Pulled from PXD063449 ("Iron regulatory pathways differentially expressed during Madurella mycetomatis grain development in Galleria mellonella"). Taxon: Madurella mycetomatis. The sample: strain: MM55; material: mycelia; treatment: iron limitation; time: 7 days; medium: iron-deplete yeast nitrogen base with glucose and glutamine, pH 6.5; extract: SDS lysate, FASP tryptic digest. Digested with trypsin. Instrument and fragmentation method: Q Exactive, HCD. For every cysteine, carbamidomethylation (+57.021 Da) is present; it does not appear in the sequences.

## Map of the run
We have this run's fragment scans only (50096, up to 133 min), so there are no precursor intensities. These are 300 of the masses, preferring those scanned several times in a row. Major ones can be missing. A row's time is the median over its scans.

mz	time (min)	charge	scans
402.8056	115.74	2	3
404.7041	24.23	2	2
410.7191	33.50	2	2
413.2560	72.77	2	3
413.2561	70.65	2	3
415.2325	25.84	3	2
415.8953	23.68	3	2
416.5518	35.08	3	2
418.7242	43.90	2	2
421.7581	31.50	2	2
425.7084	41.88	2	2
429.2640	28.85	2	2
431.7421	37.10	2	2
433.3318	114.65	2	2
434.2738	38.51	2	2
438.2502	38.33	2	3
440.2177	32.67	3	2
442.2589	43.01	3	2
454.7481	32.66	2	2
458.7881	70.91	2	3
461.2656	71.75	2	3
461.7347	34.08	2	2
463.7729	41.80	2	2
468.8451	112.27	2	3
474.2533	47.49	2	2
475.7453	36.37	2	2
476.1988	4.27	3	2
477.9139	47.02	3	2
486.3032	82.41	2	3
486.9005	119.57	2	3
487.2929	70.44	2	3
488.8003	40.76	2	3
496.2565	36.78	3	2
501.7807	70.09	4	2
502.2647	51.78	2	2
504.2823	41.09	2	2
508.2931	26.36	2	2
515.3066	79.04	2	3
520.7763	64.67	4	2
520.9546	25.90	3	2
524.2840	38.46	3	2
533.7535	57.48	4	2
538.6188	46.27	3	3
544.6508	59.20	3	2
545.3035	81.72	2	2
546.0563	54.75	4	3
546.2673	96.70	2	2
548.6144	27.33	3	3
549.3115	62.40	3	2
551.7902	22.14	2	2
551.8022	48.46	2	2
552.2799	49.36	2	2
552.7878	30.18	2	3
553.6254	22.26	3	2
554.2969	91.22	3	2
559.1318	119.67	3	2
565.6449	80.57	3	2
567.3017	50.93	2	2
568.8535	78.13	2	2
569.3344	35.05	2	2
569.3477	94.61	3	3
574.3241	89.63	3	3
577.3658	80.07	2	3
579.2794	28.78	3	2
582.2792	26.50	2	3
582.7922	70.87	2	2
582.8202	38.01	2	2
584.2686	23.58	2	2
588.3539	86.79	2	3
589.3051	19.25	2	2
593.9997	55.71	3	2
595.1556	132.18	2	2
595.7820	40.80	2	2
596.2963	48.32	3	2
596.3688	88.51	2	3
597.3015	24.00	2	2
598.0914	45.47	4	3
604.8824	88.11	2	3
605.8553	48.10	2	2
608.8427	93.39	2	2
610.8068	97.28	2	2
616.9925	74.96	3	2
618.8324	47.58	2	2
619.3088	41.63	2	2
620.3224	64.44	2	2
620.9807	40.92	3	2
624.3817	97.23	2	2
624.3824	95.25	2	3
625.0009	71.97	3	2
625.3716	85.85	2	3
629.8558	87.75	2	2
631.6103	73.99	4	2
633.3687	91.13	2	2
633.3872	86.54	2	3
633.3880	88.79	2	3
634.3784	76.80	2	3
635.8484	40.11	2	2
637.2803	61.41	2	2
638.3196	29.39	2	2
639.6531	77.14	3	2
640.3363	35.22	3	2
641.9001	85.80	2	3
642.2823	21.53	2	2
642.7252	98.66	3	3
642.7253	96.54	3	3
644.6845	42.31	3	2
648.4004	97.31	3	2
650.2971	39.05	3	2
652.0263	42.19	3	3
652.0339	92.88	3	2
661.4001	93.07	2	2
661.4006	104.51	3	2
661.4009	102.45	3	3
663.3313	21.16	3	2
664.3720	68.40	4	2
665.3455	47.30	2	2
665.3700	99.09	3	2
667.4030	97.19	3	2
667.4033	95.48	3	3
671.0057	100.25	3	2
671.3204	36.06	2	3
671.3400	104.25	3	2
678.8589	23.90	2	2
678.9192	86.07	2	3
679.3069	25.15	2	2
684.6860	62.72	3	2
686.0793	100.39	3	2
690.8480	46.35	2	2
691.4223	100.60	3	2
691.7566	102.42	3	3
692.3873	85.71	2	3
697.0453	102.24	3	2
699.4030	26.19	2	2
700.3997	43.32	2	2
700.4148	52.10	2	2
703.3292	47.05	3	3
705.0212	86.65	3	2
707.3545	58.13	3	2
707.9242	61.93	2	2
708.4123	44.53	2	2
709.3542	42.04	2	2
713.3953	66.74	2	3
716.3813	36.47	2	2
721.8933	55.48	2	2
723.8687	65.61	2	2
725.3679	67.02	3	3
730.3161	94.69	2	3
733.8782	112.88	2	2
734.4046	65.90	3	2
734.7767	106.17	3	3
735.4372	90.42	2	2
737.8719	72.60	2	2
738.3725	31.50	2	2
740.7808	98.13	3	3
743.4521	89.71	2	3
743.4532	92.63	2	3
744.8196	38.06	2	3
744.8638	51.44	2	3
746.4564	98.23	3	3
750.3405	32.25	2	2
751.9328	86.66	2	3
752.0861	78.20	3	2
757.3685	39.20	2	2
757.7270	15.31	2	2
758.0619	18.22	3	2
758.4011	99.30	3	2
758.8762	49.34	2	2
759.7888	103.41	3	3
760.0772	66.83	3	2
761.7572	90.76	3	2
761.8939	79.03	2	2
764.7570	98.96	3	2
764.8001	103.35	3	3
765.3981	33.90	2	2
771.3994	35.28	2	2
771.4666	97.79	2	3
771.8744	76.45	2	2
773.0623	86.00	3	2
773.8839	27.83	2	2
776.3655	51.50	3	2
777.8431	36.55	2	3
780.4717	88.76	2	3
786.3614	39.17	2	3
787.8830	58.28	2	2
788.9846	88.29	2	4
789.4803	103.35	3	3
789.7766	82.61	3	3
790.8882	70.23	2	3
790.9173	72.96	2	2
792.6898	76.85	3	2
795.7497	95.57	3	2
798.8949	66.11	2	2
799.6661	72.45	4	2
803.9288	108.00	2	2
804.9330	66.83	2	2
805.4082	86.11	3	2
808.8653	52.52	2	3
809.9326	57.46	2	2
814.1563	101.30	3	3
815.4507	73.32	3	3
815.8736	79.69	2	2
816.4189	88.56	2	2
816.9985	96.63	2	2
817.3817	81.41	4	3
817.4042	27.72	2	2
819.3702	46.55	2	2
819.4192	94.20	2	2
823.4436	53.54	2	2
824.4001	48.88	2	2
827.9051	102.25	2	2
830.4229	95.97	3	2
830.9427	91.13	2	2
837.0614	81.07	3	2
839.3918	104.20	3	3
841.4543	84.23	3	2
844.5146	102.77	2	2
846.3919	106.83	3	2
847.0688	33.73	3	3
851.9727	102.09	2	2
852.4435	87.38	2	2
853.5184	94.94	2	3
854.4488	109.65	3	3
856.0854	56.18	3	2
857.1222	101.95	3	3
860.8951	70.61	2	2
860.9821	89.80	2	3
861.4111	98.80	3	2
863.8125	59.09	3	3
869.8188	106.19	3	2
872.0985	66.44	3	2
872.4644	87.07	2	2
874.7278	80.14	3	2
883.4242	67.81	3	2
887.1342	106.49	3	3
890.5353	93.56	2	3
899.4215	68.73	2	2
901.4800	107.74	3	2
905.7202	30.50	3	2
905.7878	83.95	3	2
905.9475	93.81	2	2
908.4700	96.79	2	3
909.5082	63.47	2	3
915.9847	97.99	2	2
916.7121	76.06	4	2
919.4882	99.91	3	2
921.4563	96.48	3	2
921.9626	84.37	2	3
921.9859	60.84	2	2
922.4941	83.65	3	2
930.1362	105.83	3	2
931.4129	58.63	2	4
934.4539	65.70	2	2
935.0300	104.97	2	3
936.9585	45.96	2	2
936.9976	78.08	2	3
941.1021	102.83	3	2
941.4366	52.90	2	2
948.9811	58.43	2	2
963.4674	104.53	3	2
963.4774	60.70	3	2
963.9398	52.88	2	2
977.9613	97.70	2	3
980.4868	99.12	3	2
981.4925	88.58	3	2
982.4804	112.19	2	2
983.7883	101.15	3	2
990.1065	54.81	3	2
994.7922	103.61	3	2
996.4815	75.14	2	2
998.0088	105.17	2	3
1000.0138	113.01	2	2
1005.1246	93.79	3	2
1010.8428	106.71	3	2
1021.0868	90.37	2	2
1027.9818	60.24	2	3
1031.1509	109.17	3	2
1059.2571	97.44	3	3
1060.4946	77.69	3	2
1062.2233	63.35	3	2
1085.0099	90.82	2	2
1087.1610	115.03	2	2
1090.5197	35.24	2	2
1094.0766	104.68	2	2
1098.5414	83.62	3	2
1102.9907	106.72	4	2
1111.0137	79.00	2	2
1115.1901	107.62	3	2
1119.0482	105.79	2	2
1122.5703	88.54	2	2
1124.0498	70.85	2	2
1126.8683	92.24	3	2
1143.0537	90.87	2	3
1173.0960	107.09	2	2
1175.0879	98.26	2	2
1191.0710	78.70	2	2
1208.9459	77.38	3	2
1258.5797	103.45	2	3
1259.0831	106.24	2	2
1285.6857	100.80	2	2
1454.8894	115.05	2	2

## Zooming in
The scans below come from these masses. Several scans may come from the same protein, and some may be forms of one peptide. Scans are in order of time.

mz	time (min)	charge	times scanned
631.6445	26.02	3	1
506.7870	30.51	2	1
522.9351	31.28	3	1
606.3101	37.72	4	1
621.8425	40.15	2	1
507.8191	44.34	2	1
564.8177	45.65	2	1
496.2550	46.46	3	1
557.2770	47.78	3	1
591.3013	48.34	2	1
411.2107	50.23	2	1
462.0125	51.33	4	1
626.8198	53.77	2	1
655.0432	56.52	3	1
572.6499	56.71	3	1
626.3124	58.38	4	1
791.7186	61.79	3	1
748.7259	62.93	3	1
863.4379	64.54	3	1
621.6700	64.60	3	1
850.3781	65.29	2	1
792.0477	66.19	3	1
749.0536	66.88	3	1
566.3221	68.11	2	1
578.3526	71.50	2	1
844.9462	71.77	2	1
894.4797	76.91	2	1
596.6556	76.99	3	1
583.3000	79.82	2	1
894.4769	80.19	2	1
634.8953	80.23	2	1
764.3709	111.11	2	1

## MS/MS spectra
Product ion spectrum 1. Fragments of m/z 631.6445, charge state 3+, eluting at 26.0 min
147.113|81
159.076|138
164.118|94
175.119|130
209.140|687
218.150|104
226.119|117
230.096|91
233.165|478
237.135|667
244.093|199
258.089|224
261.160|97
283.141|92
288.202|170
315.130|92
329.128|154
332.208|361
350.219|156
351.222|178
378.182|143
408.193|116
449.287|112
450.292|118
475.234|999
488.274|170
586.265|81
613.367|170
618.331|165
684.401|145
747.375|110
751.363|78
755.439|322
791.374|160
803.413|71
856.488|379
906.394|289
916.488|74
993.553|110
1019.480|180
Fragment matches: 147.113 = y1, 218.150 = y2, 233.165 = a2, 261.160 = b2, 315.130 = int DQA, 329.128 = int PCA, 378.182 = y3, 475.234 = y4, 586.265 = y5-NH3, 791.374 = y7, 906.394 = y8, 1019.480 = y9
Match: LFDQAGNKIDTSQPCAK
ID confidence: 99%
Protein: Pyruvate carboxylase (MMYC01_202948, A0A175WCZ7)

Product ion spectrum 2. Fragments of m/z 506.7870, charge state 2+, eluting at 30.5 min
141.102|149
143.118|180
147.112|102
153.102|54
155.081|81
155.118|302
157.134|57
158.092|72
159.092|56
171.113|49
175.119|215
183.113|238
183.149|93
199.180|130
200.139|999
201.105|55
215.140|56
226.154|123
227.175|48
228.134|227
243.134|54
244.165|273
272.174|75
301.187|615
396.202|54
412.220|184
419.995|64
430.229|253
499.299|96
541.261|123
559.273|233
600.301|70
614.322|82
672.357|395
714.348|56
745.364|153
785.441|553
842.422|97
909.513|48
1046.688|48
Fragment matches: 147.112 = y1, 155.081 = int GP, 199.180 = int II-CO, 200.139 = a2, 215.140 = int LE-CO, 226.154 = y2-H2O, 227.175 = int II, 228.134 = b2, 243.134 = int LE, 244.165 = y2, 301.187 = y3, 412.220 = y4-H2O, 430.229 = y4, 541.261 = y5-H2O, 559.273 = y5, 672.357 = y6, 785.441 = y7
Match: NIILEEGPK
ID confidence: 99%
Protein: Pyruvate carboxylase (MMYC01_202948, A0A175WCZ7)

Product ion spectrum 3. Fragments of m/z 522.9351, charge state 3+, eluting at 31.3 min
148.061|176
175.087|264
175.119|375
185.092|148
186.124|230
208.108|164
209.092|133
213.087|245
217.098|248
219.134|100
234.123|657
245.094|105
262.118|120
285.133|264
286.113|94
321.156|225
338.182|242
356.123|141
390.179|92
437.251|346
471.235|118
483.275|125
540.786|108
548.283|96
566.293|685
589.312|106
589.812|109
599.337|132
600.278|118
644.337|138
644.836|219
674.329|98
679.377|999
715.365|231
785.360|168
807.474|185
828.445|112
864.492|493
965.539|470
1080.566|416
Fragment matches: 175.119 = y1, 185.092 = int PD-CO, 186.124 = int GK, 213.087 = int PD, 234.123 = a2, 245.094 = b2-NH3, 262.118 = b2, 321.156 = y2-NH3, 338.182 = y2, 390.179 = b3, 437.251 = y3, 483.275 = y8^2, 540.786 = y9^2, 548.283 = y4-H2O, 566.293 = y4, 589.312 = y10^2, 589.812 = y10^2+i, 644.337 = y11-H2O^2, 644.836 = y11-NH3^2, 679.377 = y5, 807.474 = y6, 864.492 = y7, 965.539 = y8, 1080.566 = y9
Match: NFQPDTGKIEVYR
ID confidence: 99%
Protein: Pyruvate carboxylase (MMYC01_202948, A0A175WCZ7)

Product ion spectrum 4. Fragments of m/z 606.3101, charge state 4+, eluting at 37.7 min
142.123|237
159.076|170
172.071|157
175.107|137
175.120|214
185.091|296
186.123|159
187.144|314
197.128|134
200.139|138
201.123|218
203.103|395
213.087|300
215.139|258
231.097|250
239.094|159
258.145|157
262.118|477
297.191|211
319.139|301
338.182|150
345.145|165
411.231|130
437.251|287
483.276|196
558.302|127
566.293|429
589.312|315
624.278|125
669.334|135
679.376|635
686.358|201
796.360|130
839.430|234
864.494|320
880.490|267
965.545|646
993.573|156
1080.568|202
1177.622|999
Against scan 3, the neutral mass is about 855.43 Da heavier. Recurring here: that scan's y3, y4, y5, y7, y8, y8^2, y9 and y10^2.
Fragment matches: 159.076 = int TG, 175.107 = int TT-CO, 175.120 = y1, 185.091 = int DP-CO, 186.123 = int GK, 187.144 = a2, 197.128 = b2-H2O, 200.139 = int AK, 203.103 = int TT, 213.087 = int DP, 215.139 = b2, 231.097 = int TE, 262.118 = int NF, 297.191 = int PAK, 338.182 = y2, 437.251 = y3, 483.276 = y8^2, 558.302 = int PAKNF, 566.293 = y4, 589.312 = y10^2, 679.376 = y5, 686.358 = int PAKNFQ, 864.494 = y7, 965.545 = y8, 1080.568 = y9, 1177.622 = y10
Match: ITTEDPAKNFQPDTGKIEVYR
ID confidence: 99%
Protein: Pyruvate carboxylase (MMYC01_202948, A0A175WCZ7)

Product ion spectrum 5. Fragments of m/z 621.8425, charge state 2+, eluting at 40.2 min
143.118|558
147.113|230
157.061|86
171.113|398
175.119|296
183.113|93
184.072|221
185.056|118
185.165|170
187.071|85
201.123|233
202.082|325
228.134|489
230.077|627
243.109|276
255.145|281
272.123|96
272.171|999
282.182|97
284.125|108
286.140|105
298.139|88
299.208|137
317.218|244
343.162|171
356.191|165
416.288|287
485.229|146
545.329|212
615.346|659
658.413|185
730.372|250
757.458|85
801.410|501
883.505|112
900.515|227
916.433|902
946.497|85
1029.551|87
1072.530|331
Fragment matches: 147.113 = y1, 202.082 = a2, 230.077 = b2, 286.140 = int EVG, 299.208 = y3-H2O, 317.218 = y3, 343.162 = b3, 356.191 = int INQ, 416.288 = y4, 545.329 = y5, 658.413 = y6, 900.515 = y8
Match: NDINQLEVGIK
ID confidence: 90%
Protein: Pyruvate carboxylase (MMYC01_202948, A0A175WCZ7)

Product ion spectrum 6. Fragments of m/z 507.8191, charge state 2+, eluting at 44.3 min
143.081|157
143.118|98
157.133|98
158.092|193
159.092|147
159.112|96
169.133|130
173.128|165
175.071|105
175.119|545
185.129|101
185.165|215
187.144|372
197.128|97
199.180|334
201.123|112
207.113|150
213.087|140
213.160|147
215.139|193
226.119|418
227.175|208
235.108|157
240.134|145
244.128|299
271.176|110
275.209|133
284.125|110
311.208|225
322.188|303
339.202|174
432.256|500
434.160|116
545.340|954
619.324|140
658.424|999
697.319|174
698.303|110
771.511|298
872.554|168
Fragment matches: 143.081 = b2, 158.092 = y1-NH3, 173.128 = int SI-CO, 175.119 = y1, 187.144 = int TI-CO, 197.128 = int TI-H2O, 199.180 = int IL-CO, 201.123 = int SI, 215.139 = int TI, 226.119 = b3-H2O, 227.175 = int IL, 244.128 = b3, 271.176 = y2-NH3, 339.202 = b4-H2O, 432.256 = y4, 545.340 = y5, 658.424 = y6, 771.511 = y7, 872.554 = y8
Match: AATILIGSIR
ID confidence: 99%
Protein: Pyruvate carboxylase (MMYC01_202948, A0A175WCZ7)

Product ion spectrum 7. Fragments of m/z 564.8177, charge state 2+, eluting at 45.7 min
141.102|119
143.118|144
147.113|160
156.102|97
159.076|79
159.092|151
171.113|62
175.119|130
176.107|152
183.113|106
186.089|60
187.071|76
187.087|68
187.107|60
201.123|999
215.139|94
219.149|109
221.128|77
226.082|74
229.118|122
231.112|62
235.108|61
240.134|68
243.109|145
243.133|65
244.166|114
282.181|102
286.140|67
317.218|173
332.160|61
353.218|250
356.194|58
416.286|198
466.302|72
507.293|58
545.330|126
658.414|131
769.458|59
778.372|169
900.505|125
Against scan 5, the neutral mass is about 114.05 Da lighter. Shared peaks include scan 5's y1, y3, y4, y5 and y6. Moved by the same mass: that scan's b3 to 229.118 (b2 here).
Fragment matches: 143.118 = int GI-CO, 147.113 = y1, 171.113 = int GI, 201.123 = a2, 215.139 = int LE-CO, 229.118 = b2, 243.109 = int NQ, 243.133 = int LE, 286.140 = int EVG, 317.218 = y3, 356.194 = int INQ, 416.286 = y4, 545.330 = y5, 658.414 = y6
Match: DINQLEVGIK
ID confidence: 99%
Protein: Pyruvate carboxylase (MMYC01_202948, A0A175WCZ7)

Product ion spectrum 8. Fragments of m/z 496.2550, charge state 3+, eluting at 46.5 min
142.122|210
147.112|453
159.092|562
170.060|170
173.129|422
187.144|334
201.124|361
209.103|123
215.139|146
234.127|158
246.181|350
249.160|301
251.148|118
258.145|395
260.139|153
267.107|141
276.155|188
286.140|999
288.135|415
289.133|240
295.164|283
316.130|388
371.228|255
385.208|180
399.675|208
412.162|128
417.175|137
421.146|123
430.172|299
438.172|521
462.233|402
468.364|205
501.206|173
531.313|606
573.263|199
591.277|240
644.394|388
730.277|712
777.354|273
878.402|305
Fragment matches: 147.112 = y1, 246.181 = y2, 286.140 = int LGD, 385.208 = int GDIV, 412.162 = b3-H2O, 430.172 = b3, 438.172 = int HAND, 501.206 = b4, 531.313 = y5, 644.394 = y6, 730.277 = b6
Match: YEHANDLLGDIVK
ID confidence: 99%
Protein: Pyruvate carboxylase (MMYC01_202948, A0A175WCZ7)

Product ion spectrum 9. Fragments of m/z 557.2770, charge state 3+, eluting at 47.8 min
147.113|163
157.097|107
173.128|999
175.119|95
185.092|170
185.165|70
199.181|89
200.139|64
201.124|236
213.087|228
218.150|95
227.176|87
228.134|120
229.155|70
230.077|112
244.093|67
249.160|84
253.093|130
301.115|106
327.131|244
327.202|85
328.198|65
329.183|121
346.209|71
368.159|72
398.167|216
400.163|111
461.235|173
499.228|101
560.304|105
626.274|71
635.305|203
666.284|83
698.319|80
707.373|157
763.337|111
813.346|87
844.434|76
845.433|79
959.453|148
Fragment matches: 147.113 = y1, 173.128 = a2, 185.092 = int PD-CO, 200.139 = y2-H2O, 201.124 = b2, 213.087 = int PD, 218.150 = y2, 230.077 = int DN, 244.093 = int DQ, 253.093 = int DH, 301.115 = int DNA, 327.131 = int PDN, 328.198 = y3-H2O, 329.183 = y3-NH3, 346.209 = y3, 398.167 = int PDNA, 400.163 = int DHF, 461.235 = y4, 499.228 = int DHFV, 560.304 = y5, 626.274 = int PDNAID, 707.373 = y6, 844.434 = y7, 845.433 = y7+i, 959.453 = y8
Match: SLPDNAIDHFVDQAK
ID confidence: 99%
Protein: Pyruvate carboxylase (MMYC01_202948, A0A175WCZ7)

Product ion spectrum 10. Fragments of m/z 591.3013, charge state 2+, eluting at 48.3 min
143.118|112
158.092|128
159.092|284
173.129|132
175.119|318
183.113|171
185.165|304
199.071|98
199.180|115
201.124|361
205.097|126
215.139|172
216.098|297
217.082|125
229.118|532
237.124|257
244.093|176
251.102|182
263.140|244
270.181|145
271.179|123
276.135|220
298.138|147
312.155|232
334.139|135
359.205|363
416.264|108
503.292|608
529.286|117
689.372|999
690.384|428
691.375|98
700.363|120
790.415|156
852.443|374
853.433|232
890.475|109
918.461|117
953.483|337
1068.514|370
Fragment matches: 158.092 = y1-NH3, 159.092 = imm W, 175.119 = y1, 199.071 = int DT-H2O, 201.124 = a2, 216.098 = int SQ, 217.082 = int DT, 229.118 = b2, 271.179 = y2-NH3, 312.155 = b3-H2O, 416.264 = y3, 503.292 = y4, 689.372 = y5, 852.443 = y6, 953.483 = y7, 1068.514 = y8
Match: LDTYWSQLR
ID confidence: 99%
Protein: Pyruvate carboxylase (MMYC01_202948, A0A175WCZ7)

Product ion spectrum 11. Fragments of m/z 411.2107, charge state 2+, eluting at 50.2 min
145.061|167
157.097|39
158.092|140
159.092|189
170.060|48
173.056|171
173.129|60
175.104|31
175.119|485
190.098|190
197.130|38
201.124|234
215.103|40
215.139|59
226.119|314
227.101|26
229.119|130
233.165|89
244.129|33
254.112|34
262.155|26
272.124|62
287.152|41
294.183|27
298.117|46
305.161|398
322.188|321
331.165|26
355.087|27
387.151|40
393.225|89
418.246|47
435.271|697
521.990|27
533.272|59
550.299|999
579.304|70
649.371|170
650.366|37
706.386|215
Fragment matches: 145.061 = a2, 157.097 = int GV, 158.092 = y1-NH3, 173.056 = b2, 175.119 = y1, 201.124 = int DI-CO, 215.103 = int VD, 229.119 = int DI, 244.129 = a3, 254.112 = b3-H2O, 272.124 = b3, 305.161 = y2-NH3, 322.188 = y2, 387.151 = b4, 418.246 = y3-NH3, 435.271 = y3, 533.272 = y4-NH3, 550.299 = y4, 649.371 = y5, 706.386 = y6
Match: N(+0.98)GVDIFR
ID confidence: 99%
Protein: Pyruvate carboxylase (MMYC01_202948, A0A175WCZ7)

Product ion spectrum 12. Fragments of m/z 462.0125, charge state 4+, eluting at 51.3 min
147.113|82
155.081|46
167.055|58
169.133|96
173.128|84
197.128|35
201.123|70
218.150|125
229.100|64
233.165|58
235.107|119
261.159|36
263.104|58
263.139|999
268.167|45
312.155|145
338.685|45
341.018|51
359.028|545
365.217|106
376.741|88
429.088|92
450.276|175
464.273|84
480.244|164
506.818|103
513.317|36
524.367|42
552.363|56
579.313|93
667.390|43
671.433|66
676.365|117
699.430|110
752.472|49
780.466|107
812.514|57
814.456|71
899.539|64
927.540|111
Fragment matches: 147.113 = y1, 201.123 = a2, 218.150 = y2, 268.167 = int PGL, 312.155 = int PVD, 338.685 = y6^2, 365.217 = y3, 464.273 = b8^2, 480.244 = y4, 513.317 = b4, 579.313 = y5, 667.390 = b6, 676.365 = y6, 752.472 = a7, 780.466 = b7, 814.456 = b14^2, 899.539 = a8, 927.540 = b8
Match: LDKRPGLFLEPVDFAK
ID confidence: 99%
Protein: Pyruvate carboxylase (MMYC01_202948, A0A175WCZ7)

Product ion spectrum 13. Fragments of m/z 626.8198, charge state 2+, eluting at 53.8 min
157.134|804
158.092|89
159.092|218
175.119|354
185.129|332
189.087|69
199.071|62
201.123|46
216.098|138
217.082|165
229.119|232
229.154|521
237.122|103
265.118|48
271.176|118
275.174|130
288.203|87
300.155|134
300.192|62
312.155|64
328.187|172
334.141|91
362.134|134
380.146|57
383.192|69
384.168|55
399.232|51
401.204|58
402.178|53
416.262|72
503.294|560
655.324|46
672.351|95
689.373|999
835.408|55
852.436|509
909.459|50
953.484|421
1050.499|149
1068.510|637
Compared with scan 10, the neutral mass is about 71.04 Da heavier. Shared peaks include scan 10's y1, y3, y4, y5, y6, y7 and y8. Moved by the same mass: scan 10's b2 to 300.155 (b3 here).
Fragment matches: 157.134 = a2, 158.092 = y1-NH3, 159.092 = imm W, 175.119 = y1, 185.129 = b2, 189.087 = int DT-CO, 199.071 = int DT-H2O, 201.123 = int LD-CO, 216.098 = int SQ, 217.082 = int DT, 229.119 = int LD, 237.122 = int TY-CO, 265.118 = int TY, 271.176 = y2-NH3, 288.203 = y2, 300.155 = b3, 362.134 = int DTY-H2O, 380.146 = int DTY, 383.192 = b4-H2O, 384.168 = int WSQ-H2O, 399.232 = y3-NH3, 401.204 = b4, 402.178 = int WSQ, 416.262 = y3, 503.294 = y4, 672.351 = y5-NH3, 689.373 = y5, 835.408 = y6-NH3, 852.436 = y6, 953.484 = y7, 1050.499 = y8-H2O, 1068.510 = y8
Match: ALDTYWSQLR
ID confidence: 99%
Protein: Pyruvate carboxylase (MMYC01_202948, A0A175WCZ7)

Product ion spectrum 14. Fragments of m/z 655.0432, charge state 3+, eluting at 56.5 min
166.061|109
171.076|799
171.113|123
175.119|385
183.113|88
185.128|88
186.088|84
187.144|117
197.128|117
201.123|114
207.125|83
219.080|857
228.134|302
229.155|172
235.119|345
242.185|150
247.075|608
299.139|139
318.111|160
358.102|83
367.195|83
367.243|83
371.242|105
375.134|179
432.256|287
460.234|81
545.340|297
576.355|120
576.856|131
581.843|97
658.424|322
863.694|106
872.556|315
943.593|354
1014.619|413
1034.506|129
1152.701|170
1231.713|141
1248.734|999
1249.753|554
Against scan 6, the neutral mass is about 948.48 Da heavier. Recurring here: scan 6's y1, y4, y5, y6 and y8.
Fragment matches: 171.113 = int IG, 175.119 = y1, 183.113 = int SI-H2O, 201.123 = int SI, 207.125 = int PH-CO, 219.080 = a2, 228.134 = int AGV, 235.119 = int PH, 242.185 = int LK, 247.075 = b2, 318.111 = b3, 375.134 = b4, 432.256 = y4, 545.340 = y5, 658.424 = y6, 872.556 = y8, 943.593 = y9, 1231.713 = y12-NH3, 1248.734 = y12
Match: DMAGVLKPHAATILIGSIR
ID confidence: 99%
Protein: Pyruvate carboxylase (MMYC01_202948, A0A175WCZ7)

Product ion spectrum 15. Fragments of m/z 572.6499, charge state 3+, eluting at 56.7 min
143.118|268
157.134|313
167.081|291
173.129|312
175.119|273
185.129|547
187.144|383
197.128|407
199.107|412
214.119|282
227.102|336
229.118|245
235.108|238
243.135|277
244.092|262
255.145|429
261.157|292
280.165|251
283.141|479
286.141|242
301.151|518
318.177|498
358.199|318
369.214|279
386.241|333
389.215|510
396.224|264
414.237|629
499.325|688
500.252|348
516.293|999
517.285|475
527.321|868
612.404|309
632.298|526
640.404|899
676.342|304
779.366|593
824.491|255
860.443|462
Fragment matches: 199.107 = b4-NH3^2, 229.118 = int DI, 244.092 = int DQ, 261.157 = y2, 283.141 = b3-H2O, 286.141 = int GDI, 301.151 = b3, 318.177 = y3, 386.241 = a4, 389.215 = y4, 396.224 = b4-H2O, 414.237 = b4, 499.325 = a5, 500.252 = y5-NH3, 527.321 = b5, 632.298 = y6, 640.404 = b6, 779.366 = y7, 824.491 = b8
Match: KGDIIIPSLFDQAGNK
ID confidence: 99%
Protein: Pyruvate carboxylase (MMYC01_202948, A0A175WCZ7)

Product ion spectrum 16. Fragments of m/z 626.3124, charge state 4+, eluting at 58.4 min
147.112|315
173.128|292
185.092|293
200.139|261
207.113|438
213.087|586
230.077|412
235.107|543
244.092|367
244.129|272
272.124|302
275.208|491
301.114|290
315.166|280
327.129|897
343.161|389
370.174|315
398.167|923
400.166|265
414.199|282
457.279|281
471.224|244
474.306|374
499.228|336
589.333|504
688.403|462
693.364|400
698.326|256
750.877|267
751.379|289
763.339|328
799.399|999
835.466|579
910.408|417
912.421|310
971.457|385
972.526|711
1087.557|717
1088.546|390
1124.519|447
Fragment matches: 147.112 = y1, 185.092 = int PD-CO, 200.139 = int AK, 207.113 = int AY-CO, 213.087 = int PD, 230.077 = int DN, 235.107 = int AY, 244.092 = b3, 272.124 = int N(+0.98)GV, 275.208 = y2, 301.114 = b4, 327.129 = int PDN, 343.161 = int VDQ, 398.167 = int PDNA, 414.199 = int DNAI, 457.279 = y4-NH3, 471.224 = b6, 474.306 = y4, 499.228 = int DHFV, 589.333 = y5, 688.403 = y6, 693.364 = y12^2, 750.877 = y13^2, 751.379 = y13^2+i, 799.399 = y14^2, 835.466 = y7, 972.526 = y8, 1087.557 = y9
Match: GAN(+0.98)GVAYASLPDNAIDHFVDQAKK
ID confidence: 95%
Protein: Pyruvate carboxylase (MMYC01_202948, A0A175WCZ7)

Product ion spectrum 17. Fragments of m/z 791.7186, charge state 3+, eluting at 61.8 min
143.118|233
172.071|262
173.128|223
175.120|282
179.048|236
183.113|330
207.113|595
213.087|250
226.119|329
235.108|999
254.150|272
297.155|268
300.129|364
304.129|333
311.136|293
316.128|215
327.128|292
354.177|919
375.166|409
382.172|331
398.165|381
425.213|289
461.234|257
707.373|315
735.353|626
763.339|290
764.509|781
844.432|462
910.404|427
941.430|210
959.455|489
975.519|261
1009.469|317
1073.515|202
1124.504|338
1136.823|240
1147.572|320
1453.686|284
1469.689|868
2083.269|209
Compared with scan 9, this peptide measures about 703.32 Da heavier. The peaks in common include scan 9's y4, y6, y7 and y8.
Fragment matches: 300.129 = b4, 327.128 = int PDN, 382.172 = b5-NH3, 398.165 = int PDNA, 461.234 = y4, 707.373 = y6, 735.353 = y13^2, 844.432 = y7, 959.455 = y8, 1469.689 = y13
Match: GANGVAYASLPDNAIDHFVDQAK
ID confidence: 90%
Protein: Pyruvate carboxylase (MMYC01_202948, A0A175WCZ7)

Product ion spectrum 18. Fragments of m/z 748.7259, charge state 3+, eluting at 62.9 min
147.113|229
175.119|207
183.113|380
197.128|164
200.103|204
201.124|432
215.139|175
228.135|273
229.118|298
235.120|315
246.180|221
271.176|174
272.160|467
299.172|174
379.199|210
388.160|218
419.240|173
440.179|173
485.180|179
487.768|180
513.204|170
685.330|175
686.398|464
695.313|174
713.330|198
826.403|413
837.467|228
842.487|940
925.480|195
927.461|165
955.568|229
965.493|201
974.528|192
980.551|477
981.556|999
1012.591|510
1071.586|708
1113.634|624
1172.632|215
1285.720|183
Fragment matches: 147.113 = y1, 200.103 = int AGA, 201.124 = a2, 228.135 = int GAV, 229.118 = b2, 246.180 = y2, 299.172 = int AGAV, 419.240 = y7^2, 440.179 = b5-NH3, 487.768 = y8^2, 713.330 = int PHYDSL, 837.467 = y7, 974.528 = y8, 1071.586 = y9, 1172.632 = y10, 1285.720 = y11
Match: LDGGNGFAGAVITPHYDSLLVK
ID confidence: 90%
Protein: Pyruvate carboxylase (MMYC01_202948, A0A175WCZ7)

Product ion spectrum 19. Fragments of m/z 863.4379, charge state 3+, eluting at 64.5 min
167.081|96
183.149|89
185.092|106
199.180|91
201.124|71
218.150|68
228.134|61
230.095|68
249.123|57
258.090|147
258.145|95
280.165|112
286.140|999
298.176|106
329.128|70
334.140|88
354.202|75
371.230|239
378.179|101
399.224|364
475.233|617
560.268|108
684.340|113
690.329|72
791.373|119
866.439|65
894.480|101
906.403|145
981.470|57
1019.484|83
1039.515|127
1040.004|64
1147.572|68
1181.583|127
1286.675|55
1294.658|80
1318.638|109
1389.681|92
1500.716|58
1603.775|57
Against scan 1, the neutral mass is about 695.38 Da heavier. Recurring here: that scan's y2, y3, y4, y7, y8 and y9.
Fragment matches: 167.081 = int PS-H2O, 185.092 = int PS, 201.124 = y2-NH3, 218.150 = y2, 230.095 = int PC-CO, 258.090 = int PC, 258.145 = a3, 280.165 = int IPS-H2O, 286.140 = b3, 298.176 = int IPS, 329.128 = int PCA, 371.230 = a4, 378.179 = y3, 399.224 = b4, 475.233 = y4, 560.268 = int PSLFD, 690.329 = y6, 791.373 = y7, 906.403 = y8, 981.470 = y18-H2O^2, 1019.484 = y9, 1147.572 = y10, 1294.658 = parent^2, 1318.638 = y12, 1389.681 = y13, 1500.716 = y14-NH3
Match: GDIIIPSLFDQAGNKIDTSQPCAK
ID confidence: 99%
Protein: Pyruvate carboxylase (MMYC01_202948, A0A175WCZ7)

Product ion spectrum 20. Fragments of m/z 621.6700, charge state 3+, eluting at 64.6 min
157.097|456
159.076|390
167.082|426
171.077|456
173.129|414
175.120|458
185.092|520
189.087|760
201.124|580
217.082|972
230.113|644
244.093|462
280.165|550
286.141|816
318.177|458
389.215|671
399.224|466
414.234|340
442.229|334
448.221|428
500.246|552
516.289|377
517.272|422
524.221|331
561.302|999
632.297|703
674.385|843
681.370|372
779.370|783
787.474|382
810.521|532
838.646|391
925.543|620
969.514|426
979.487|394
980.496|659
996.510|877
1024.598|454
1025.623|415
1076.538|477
Relative to scan 15, this peptide measures about 147.06 Da heavier. The peaks in common include that scan's y3, y4, y6 and y7. Shifted by that mass: that scan's b3 to 448.221 (b4 here), b4 to 561.302 (b5 here), b5 to 674.385 (b6 here), b6 to 787.474 (b7 here).
Fragment matches: 286.141 = int GDI, 318.177 = y3, 389.215 = y4, 399.224 = int GDII, 414.234 = int KGDI, 448.221 = b4, 500.246 = y5-NH3, 517.272 = y5, 561.302 = b5, 632.297 = y6, 674.385 = b6, 779.370 = y7, 787.474 = b7, 979.487 = y9, 1076.538 = y10
Match: FKGDIIIPSLFDQAGNK
ID confidence: 99%
Protein: Pyruvate carboxylase (MMYC01_202948, A0A175WCZ7)

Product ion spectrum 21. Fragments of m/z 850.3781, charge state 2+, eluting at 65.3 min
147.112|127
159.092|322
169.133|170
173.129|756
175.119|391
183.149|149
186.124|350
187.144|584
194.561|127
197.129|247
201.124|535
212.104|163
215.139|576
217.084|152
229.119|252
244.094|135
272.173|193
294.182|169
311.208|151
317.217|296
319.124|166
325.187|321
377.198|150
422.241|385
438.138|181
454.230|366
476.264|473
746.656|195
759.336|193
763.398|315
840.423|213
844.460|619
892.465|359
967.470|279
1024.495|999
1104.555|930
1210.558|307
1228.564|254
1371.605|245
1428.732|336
Fragment matches: 159.092 = imm W, 173.129 = a2, 175.119 = y1, 201.124 = b2, 377.198 = y3, 476.264 = y4, 967.470 = y9, 1024.495 = y10, 1210.558 = y11
Match: SLECWGGATFDVAMR
ID confidence: 99%
Protein: Pyruvate carboxylase (MMYC01_202948, A0A175WCZ7)

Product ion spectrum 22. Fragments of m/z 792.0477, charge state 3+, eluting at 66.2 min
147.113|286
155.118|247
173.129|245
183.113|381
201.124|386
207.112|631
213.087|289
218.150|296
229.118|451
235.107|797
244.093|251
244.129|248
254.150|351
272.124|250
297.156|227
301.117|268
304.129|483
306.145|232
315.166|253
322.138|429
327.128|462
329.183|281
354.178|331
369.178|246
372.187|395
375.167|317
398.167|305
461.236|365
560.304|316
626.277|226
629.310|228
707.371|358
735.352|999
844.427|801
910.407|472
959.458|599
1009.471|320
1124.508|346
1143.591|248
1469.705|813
Relative to scan 17, this peptide measures about 0.99 Da heavier. Recurring here: scan 17's y4, y6, y7, y8, y13 and y13^2. Shifted by that mass: that scan's b4 to 301.117.
Fragment matches: 147.113 = y1, 201.124 = y2-NH3, 207.112 = int AY-CO, 213.087 = int PD, 218.150 = y2, 229.118 = int ID, 235.107 = int AY, 244.093 = b3, 272.124 = int N(+0.98)GV, 301.117 = b4, 304.129 = int YAS-H2O, 306.145 = int AYA, 322.138 = int YAS, 327.128 = int PDN, 329.183 = y3-NH3, 398.167 = int PDNA, 461.236 = y4, 560.304 = y5, 626.277 = int PDNAID, 629.310 = y11^2, 707.371 = y6, 735.352 = y13^2, 844.427 = y7, 959.458 = y8, 1143.591 = y10, 1469.705 = y13
Match: GAN(+0.98)GVAYASLPDNAIDHFVDQAK
ID confidence: 90%
Protein: Pyruvate carboxylase (MMYC01_202948, A0A175WCZ7)

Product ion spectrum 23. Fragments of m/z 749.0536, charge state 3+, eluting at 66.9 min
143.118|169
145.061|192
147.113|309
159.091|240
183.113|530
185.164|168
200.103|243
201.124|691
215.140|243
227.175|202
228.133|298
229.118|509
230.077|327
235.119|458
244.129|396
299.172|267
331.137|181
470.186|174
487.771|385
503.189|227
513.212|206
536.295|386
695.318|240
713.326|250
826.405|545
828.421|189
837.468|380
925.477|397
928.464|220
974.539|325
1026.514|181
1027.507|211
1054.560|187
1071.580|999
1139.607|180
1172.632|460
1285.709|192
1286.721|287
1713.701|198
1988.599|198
Relative to scan 18, the neutral mass is about 0.98 Da heavier. Shared peaks include that scan's b2, y1, y7, y8, y8^2, y9, y10 and y11.
Fragment matches: 147.113 = y1, 200.103 = int AGA, 201.124 = a2, 228.133 = int GAV, 229.118 = b2, 230.077 = int DGG, 299.172 = int AGAV, 487.771 = y8^2, 503.189 = int HYDS, 513.212 = int PHYD, 536.295 = y9^2, 713.326 = int PHYDSL, 837.468 = y7, 974.539 = y8, 1054.560 = y9-NH3, 1071.580 = y9, 1172.632 = y10, 1285.709 = y11, 1286.721 = y11+i
Match: LDGGN(+0.98)GFAGAVITPHYDSLLVK
ID confidence: 90%
Protein: Pyruvate carboxylase (MMYC01_202948, A0A175WCZ7)

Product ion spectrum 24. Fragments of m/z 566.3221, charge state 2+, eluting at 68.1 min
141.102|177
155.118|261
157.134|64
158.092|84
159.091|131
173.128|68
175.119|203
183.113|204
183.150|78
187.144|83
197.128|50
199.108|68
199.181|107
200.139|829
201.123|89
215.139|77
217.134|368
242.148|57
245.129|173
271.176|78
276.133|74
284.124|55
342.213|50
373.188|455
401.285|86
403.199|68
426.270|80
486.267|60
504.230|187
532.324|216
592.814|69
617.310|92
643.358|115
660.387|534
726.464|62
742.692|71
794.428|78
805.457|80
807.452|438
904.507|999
Fragment matches: 158.092 = y1-NH3, 175.119 = y1, 200.139 = a2, 217.134 = int PF-CO, 245.129 = int PF, 271.176 = y2-NH3, 276.133 = int FQ, 373.188 = int PFQ, 401.285 = y3, 486.267 = int IPFQ, 504.230 = int PFQM, 532.324 = y4, 617.310 = int PFQML, 643.358 = y5-NH3, 660.387 = y5, 807.452 = y6, 904.507 = y7
Match: NIPFQMLLR
ID confidence: 99%
Protein: Pyruvate carboxylase (MMYC01_202948, A0A175WCZ7)

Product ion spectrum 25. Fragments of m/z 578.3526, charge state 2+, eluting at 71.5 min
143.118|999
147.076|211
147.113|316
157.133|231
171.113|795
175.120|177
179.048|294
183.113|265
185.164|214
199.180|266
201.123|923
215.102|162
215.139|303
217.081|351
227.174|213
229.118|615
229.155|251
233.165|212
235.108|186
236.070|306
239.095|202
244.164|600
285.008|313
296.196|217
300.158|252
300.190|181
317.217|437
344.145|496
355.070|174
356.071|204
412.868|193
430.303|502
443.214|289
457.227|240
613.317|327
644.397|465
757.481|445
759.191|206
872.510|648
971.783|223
Fragment matches: 143.118 = a2, 147.113 = y1, 171.113 = b2, 300.158 = int ALD, 300.190 = y3-NH3, 317.217 = y3, 344.145 = int DID, 430.303 = y4, 443.214 = int DIDV, 457.227 = int LDID, 644.397 = y6, 757.481 = y7, 872.510 = y8
Match: VALDIDVLGIK
ID confidence: 99%
Protein: Pyruvate carboxylase (MMYC01_202948, A0A175WCZ7)

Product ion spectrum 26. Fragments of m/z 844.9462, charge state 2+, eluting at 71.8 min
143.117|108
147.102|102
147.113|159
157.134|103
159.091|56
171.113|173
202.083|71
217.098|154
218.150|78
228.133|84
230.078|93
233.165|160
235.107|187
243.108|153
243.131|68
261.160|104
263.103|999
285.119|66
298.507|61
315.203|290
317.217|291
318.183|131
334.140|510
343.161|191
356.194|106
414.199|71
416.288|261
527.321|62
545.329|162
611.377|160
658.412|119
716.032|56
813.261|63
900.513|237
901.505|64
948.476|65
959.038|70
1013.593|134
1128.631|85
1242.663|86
Against scan 5, this peptide measures about 446.21 Da heavier. Recurring here: scan 5's y1, y3, y4, y5, y6 and y8.
Fragment matches: 143.117 = int GI-CO, 147.113 = y1, 171.113 = int GI, 202.083 = int ND-CO, 228.133 = int LN, 230.078 = int ND, 235.107 = a2, 243.108 = int NQ, 243.131 = int LE, 263.103 = b2, 317.217 = y3, 334.140 = b3, 343.161 = int LND, 356.194 = int INQ, 414.199 = int DALN, 416.288 = y4, 527.321 = y5-H2O, 545.329 = y5, 658.412 = y6, 900.513 = y8, 1013.593 = y9, 1128.631 = y10, 1242.663 = y11
Match: FDALNDINQLEVGIK
ID confidence: 99%
Protein: Pyruvate carboxylase (MMYC01_202948, A0A175WCZ7)

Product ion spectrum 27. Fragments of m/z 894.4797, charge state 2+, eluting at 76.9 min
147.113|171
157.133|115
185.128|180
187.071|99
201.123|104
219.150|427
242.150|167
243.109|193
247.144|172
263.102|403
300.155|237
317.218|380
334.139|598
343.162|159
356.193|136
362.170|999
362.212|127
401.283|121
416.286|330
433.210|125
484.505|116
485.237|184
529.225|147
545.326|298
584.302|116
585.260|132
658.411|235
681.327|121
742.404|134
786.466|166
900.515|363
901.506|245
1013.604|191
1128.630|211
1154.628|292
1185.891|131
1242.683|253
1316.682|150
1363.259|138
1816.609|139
Compared with scan 26, the neutral mass is about 99.07 Da heavier. Recurring here: that scan's y3, y4, y5, y6, y8, y9, y10 and y11. Shifted by that mass: scan 26's b2 to 362.170 (b3 here), b3 to 433.210 (b4 here).
Fragment matches: 147.113 = y1, 157.133 = int AL-CO, 185.128 = int AL, 187.071 = int DA, 219.150 = a2, 242.150 = int QL, 243.109 = int NQ, 247.144 = b2, 263.102 = int FD, 300.155 = int DAL, 317.218 = y3, 334.139 = int FDA, 343.162 = int LND, 356.193 = int INQ, 362.170 = b3, 416.286 = y4, 433.210 = b4, 485.237 = int NQLE, 545.326 = y5, 658.411 = y6, 786.466 = y7, 900.515 = y8, 1013.604 = y9, 1128.630 = y10, 1242.683 = y11
Match: VFDALNDINQLEVGIK
ID confidence: 99%
Protein: Pyruvate carboxylase (MMYC01_202948, A0A175WCZ7)

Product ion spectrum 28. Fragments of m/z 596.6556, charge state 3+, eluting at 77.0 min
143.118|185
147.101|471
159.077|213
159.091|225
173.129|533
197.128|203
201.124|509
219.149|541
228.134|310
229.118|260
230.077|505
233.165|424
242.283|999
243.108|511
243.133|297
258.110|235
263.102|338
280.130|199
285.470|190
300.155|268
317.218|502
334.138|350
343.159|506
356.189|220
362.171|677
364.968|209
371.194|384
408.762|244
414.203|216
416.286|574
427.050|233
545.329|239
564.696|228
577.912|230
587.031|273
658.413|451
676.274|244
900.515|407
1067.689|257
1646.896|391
Same neutral mass as scan 27, in a different charge state and at about the same time. Recurring here: that scan's b3, y3, y4, y5, y6 and y8.
Fragment matches: 219.149 = a2, 300.155 = int DAL, 317.218 = y3, 334.138 = int FDA, 343.159 = int LND, 362.171 = b3, 371.194 = int QLE, 416.286 = y4, 545.329 = y5, 658.413 = y6, 900.515 = y8
Match: VFDALNDINQLEVGIK
ID confidence: 90%
Protein: Pyruvate carboxylase (MMYC01_202948, A0A175WCZ7)

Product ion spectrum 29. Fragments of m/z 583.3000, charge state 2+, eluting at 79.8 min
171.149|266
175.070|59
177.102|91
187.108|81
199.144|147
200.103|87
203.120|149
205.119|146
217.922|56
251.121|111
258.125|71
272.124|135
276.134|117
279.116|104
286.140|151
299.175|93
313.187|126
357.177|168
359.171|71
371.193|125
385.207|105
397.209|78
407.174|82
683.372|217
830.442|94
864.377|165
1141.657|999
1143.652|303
Fragment matches: 171.149 = a2, 187.108 = y2-H2O, 199.144 = b2, 205.119 = y2, 272.124 = int VGD, 286.140 = int GDL, 313.187 = int LAQ, 357.177 = int GDLA, 371.193 = b4, 385.207 = int VGDL, 407.174 = int QFM, 683.372 = b7, 830.442 = b8
Match: VVGDLAQFMVS
ID confidence: 99%
Protein: Pyruvate carboxylase (MMYC01_202948, A0A175WCZ7)

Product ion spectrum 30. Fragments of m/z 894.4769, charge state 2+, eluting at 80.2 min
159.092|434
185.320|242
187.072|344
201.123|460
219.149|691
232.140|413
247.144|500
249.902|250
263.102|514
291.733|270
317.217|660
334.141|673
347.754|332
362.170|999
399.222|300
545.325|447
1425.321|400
Same precursor as scan 27, but 3 min later. The peaks in common include scan 27's b2, b3, y3 and y5.
Fragment matches: 187.072 = int DA, 219.149 = a2, 247.144 = b2, 263.102 = int FD, 317.217 = y3, 334.141 = int FDA, 362.170 = b3, 399.222 = int LEVG, 545.325 = y5
Match: VFDALNDINQLEVGIK
ID confidence: 90%
Protein: Pyruvate carboxylase (MMYC01_202948, A0A175WCZ7)

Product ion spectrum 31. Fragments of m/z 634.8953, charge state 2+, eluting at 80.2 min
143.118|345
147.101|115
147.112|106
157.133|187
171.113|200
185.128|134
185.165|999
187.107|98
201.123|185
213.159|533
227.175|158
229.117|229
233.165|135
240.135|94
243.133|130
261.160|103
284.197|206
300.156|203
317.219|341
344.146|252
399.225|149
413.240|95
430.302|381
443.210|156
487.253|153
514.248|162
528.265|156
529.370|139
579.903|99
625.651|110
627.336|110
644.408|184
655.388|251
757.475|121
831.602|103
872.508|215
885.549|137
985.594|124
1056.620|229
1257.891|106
Compared with scan 25, the neutral mass is about 113.09 Da heavier. The peaks in common include that scan's y1, y3, y4, y7 and y8. Shifted by that mass: that scan's b2 to 284.197 (b3 here).
Fragment matches: 143.118 = int VA-CO, 147.112 = y1, 157.133 = int AL-CO, 171.113 = int VA, 185.128 = int AL, 185.165 = a2, 201.123 = int LD-CO, 213.159 = b2, 229.117 = int LD, 284.197 = b3, 300.156 = int ALD, 317.219 = y3, 344.146 = int DID, 399.225 = int VALD, 413.240 = int ALDI, 430.302 = y4, 443.210 = int DIDV, 529.370 = y5, 757.475 = y7, 872.508 = y8, 985.594 = y9, 1056.620 = y10
Match: LVALDIDVLGIK
ID confidence: 99%
Protein: Pyruvate carboxylase (MMYC01_202948, A0A175WCZ7)

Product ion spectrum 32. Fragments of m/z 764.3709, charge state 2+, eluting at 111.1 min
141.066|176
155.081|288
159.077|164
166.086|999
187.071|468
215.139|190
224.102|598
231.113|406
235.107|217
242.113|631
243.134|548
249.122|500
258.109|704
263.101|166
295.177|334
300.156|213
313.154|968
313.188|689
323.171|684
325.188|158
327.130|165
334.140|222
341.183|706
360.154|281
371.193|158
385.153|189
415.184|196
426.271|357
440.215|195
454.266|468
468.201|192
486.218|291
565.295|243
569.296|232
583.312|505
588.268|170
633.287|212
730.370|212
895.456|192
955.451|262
Fragment matches: 166.086 = y1, 224.102 = int PGS-H2O, 242.113 = int PGS, 258.109 = b3, 300.156 = int GEL, 313.154 = y2, 341.183 = int PGSV, 360.154 = int DFP, 371.193 = b4, 415.184 = int GELD, 454.266 = int PGSVL, 486.218 = b5, 583.312 = int PGSVLE, 633.287 = b6, 895.456 = y8, 955.451 = b10-H2O
Match: AGELDFPGSVLEFF
ID confidence: 90%
Protein: Pyruvate carboxylase (MMYC01_202948, A0A175WCZ7)

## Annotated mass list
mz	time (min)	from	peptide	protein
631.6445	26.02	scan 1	LFDQAGNKIDTSQPCAK	Pyruvate carboxylase (A0A175WCZ7)
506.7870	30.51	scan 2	NIILEEGPK	Pyruvate carboxylase (A0A175WCZ7)
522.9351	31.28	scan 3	NFQPDTGKIEVYR	Pyruvate carboxylase (A0A175WCZ7)
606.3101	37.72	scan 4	ITTEDPAKNFQPDTGKIEVYR	Pyruvate carboxylase (A0A175WCZ7)
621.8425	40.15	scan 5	NDINQLEVGIK	Pyruvate carboxylase (A0A175WCZ7)
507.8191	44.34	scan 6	AATILIGSIR	Pyruvate carboxylase (A0A175WCZ7)
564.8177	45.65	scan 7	DINQLEVGIK	Pyruvate carboxylase (A0A175WCZ7)
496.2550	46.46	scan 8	YEHANDLLGDIVK	Pyruvate carboxylase (A0A175WCZ7)
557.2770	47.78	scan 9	SLPDNAIDHFVDQAK	Pyruvate carboxylase (A0A175WCZ7)
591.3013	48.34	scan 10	LDTYWSQLR	Pyruvate carboxylase (A0A175WCZ7)
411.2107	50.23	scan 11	N(+0.98)GVDIFR	Pyruvate carboxylase (A0A175WCZ7)
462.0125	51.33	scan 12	LDKRPGLFLEPVDFAK	Pyruvate carboxylase (A0A175WCZ7)
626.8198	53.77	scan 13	ALDTYWSQLR	Pyruvate carboxylase (A0A175WCZ7)
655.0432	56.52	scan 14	DMAGVLKPHAATILIGSIR	Pyruvate carboxylase (A0A175WCZ7)
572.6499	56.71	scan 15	KGDIIIPSLFDQAGNK	Pyruvate carboxylase (A0A175WCZ7)
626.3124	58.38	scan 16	GAN(+0.98)GVAYASLPDNAIDHFVDQAKK	Pyruvate carboxylase (A0A175WCZ7)
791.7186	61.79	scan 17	GANGVAYASLPDNAIDHFVDQAK	Pyruvate carboxylase (A0A175WCZ7)
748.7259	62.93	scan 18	LDGGNGFAGAVITPHYDSLLVK	Pyruvate carboxylase (A0A175WCZ7)
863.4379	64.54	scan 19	GDIIIPSLFDQAGNKIDTSQPCAK	Pyruvate carboxylase (A0A175WCZ7)
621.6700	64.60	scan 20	FKGDIIIPSLFDQAGNK	Pyruvate carboxylase (A0A175WCZ7)
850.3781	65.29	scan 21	SLECWGGATFDVAMR	Pyruvate carboxylase (A0A175WCZ7)
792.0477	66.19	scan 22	GAN(+0.98)GVAYASLPDNAIDHFVDQAK	Pyruvate carboxylase (A0A175WCZ7)
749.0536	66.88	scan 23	LDGGN(+0.98)GFAGAVITPHYDSLLVK	Pyruvate carboxylase (A0A175WCZ7)
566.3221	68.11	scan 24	NIPFQMLLR	Pyruvate carboxylase (A0A175WCZ7)
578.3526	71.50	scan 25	VALDIDVLGIK	Pyruvate carboxylase (A0A175WCZ7)
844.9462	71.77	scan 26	FDALNDINQLEVGIK	Pyruvate carboxylase (A0A175WCZ7)
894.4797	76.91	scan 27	VFDALNDINQLEVGIK	Pyruvate carboxylase (A0A175WCZ7)
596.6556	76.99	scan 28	VFDALNDINQLEVGIK	Pyruvate carboxylase (A0A175WCZ7)
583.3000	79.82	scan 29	VVGDLAQFMVS	Pyruvate carboxylase (A0A175WCZ7)
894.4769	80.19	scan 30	VFDALNDINQLEVGIK	Pyruvate carboxylase (A0A175WCZ7)
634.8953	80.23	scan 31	LVALDIDVLGIK	Pyruvate carboxylase (A0A175WCZ7)
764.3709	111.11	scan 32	AGELDFPGSVLEFF	Pyruvate carboxylase (A0A175WCZ7)

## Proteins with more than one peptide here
- Scans 1, 2, 3, 4, 5, 6, 7, 8, 9, 10, 11, 12, 13, 14, 15, 16, 17, 18, 19, 20, 21, 22, 23, 24, 25, 26, 27, 28, 29, 30, 31 and 32: 28 peptides of Pyruvate carboxylase (MMYC01_202948, A0A175WCZ7). These scans cover residues 381-401, 410-431, 526-551, 555-563, 615-629, 648-703, 741-771, 844-853, 903-915, 922-932, 944-957 and 983-998 of its 1190 residues.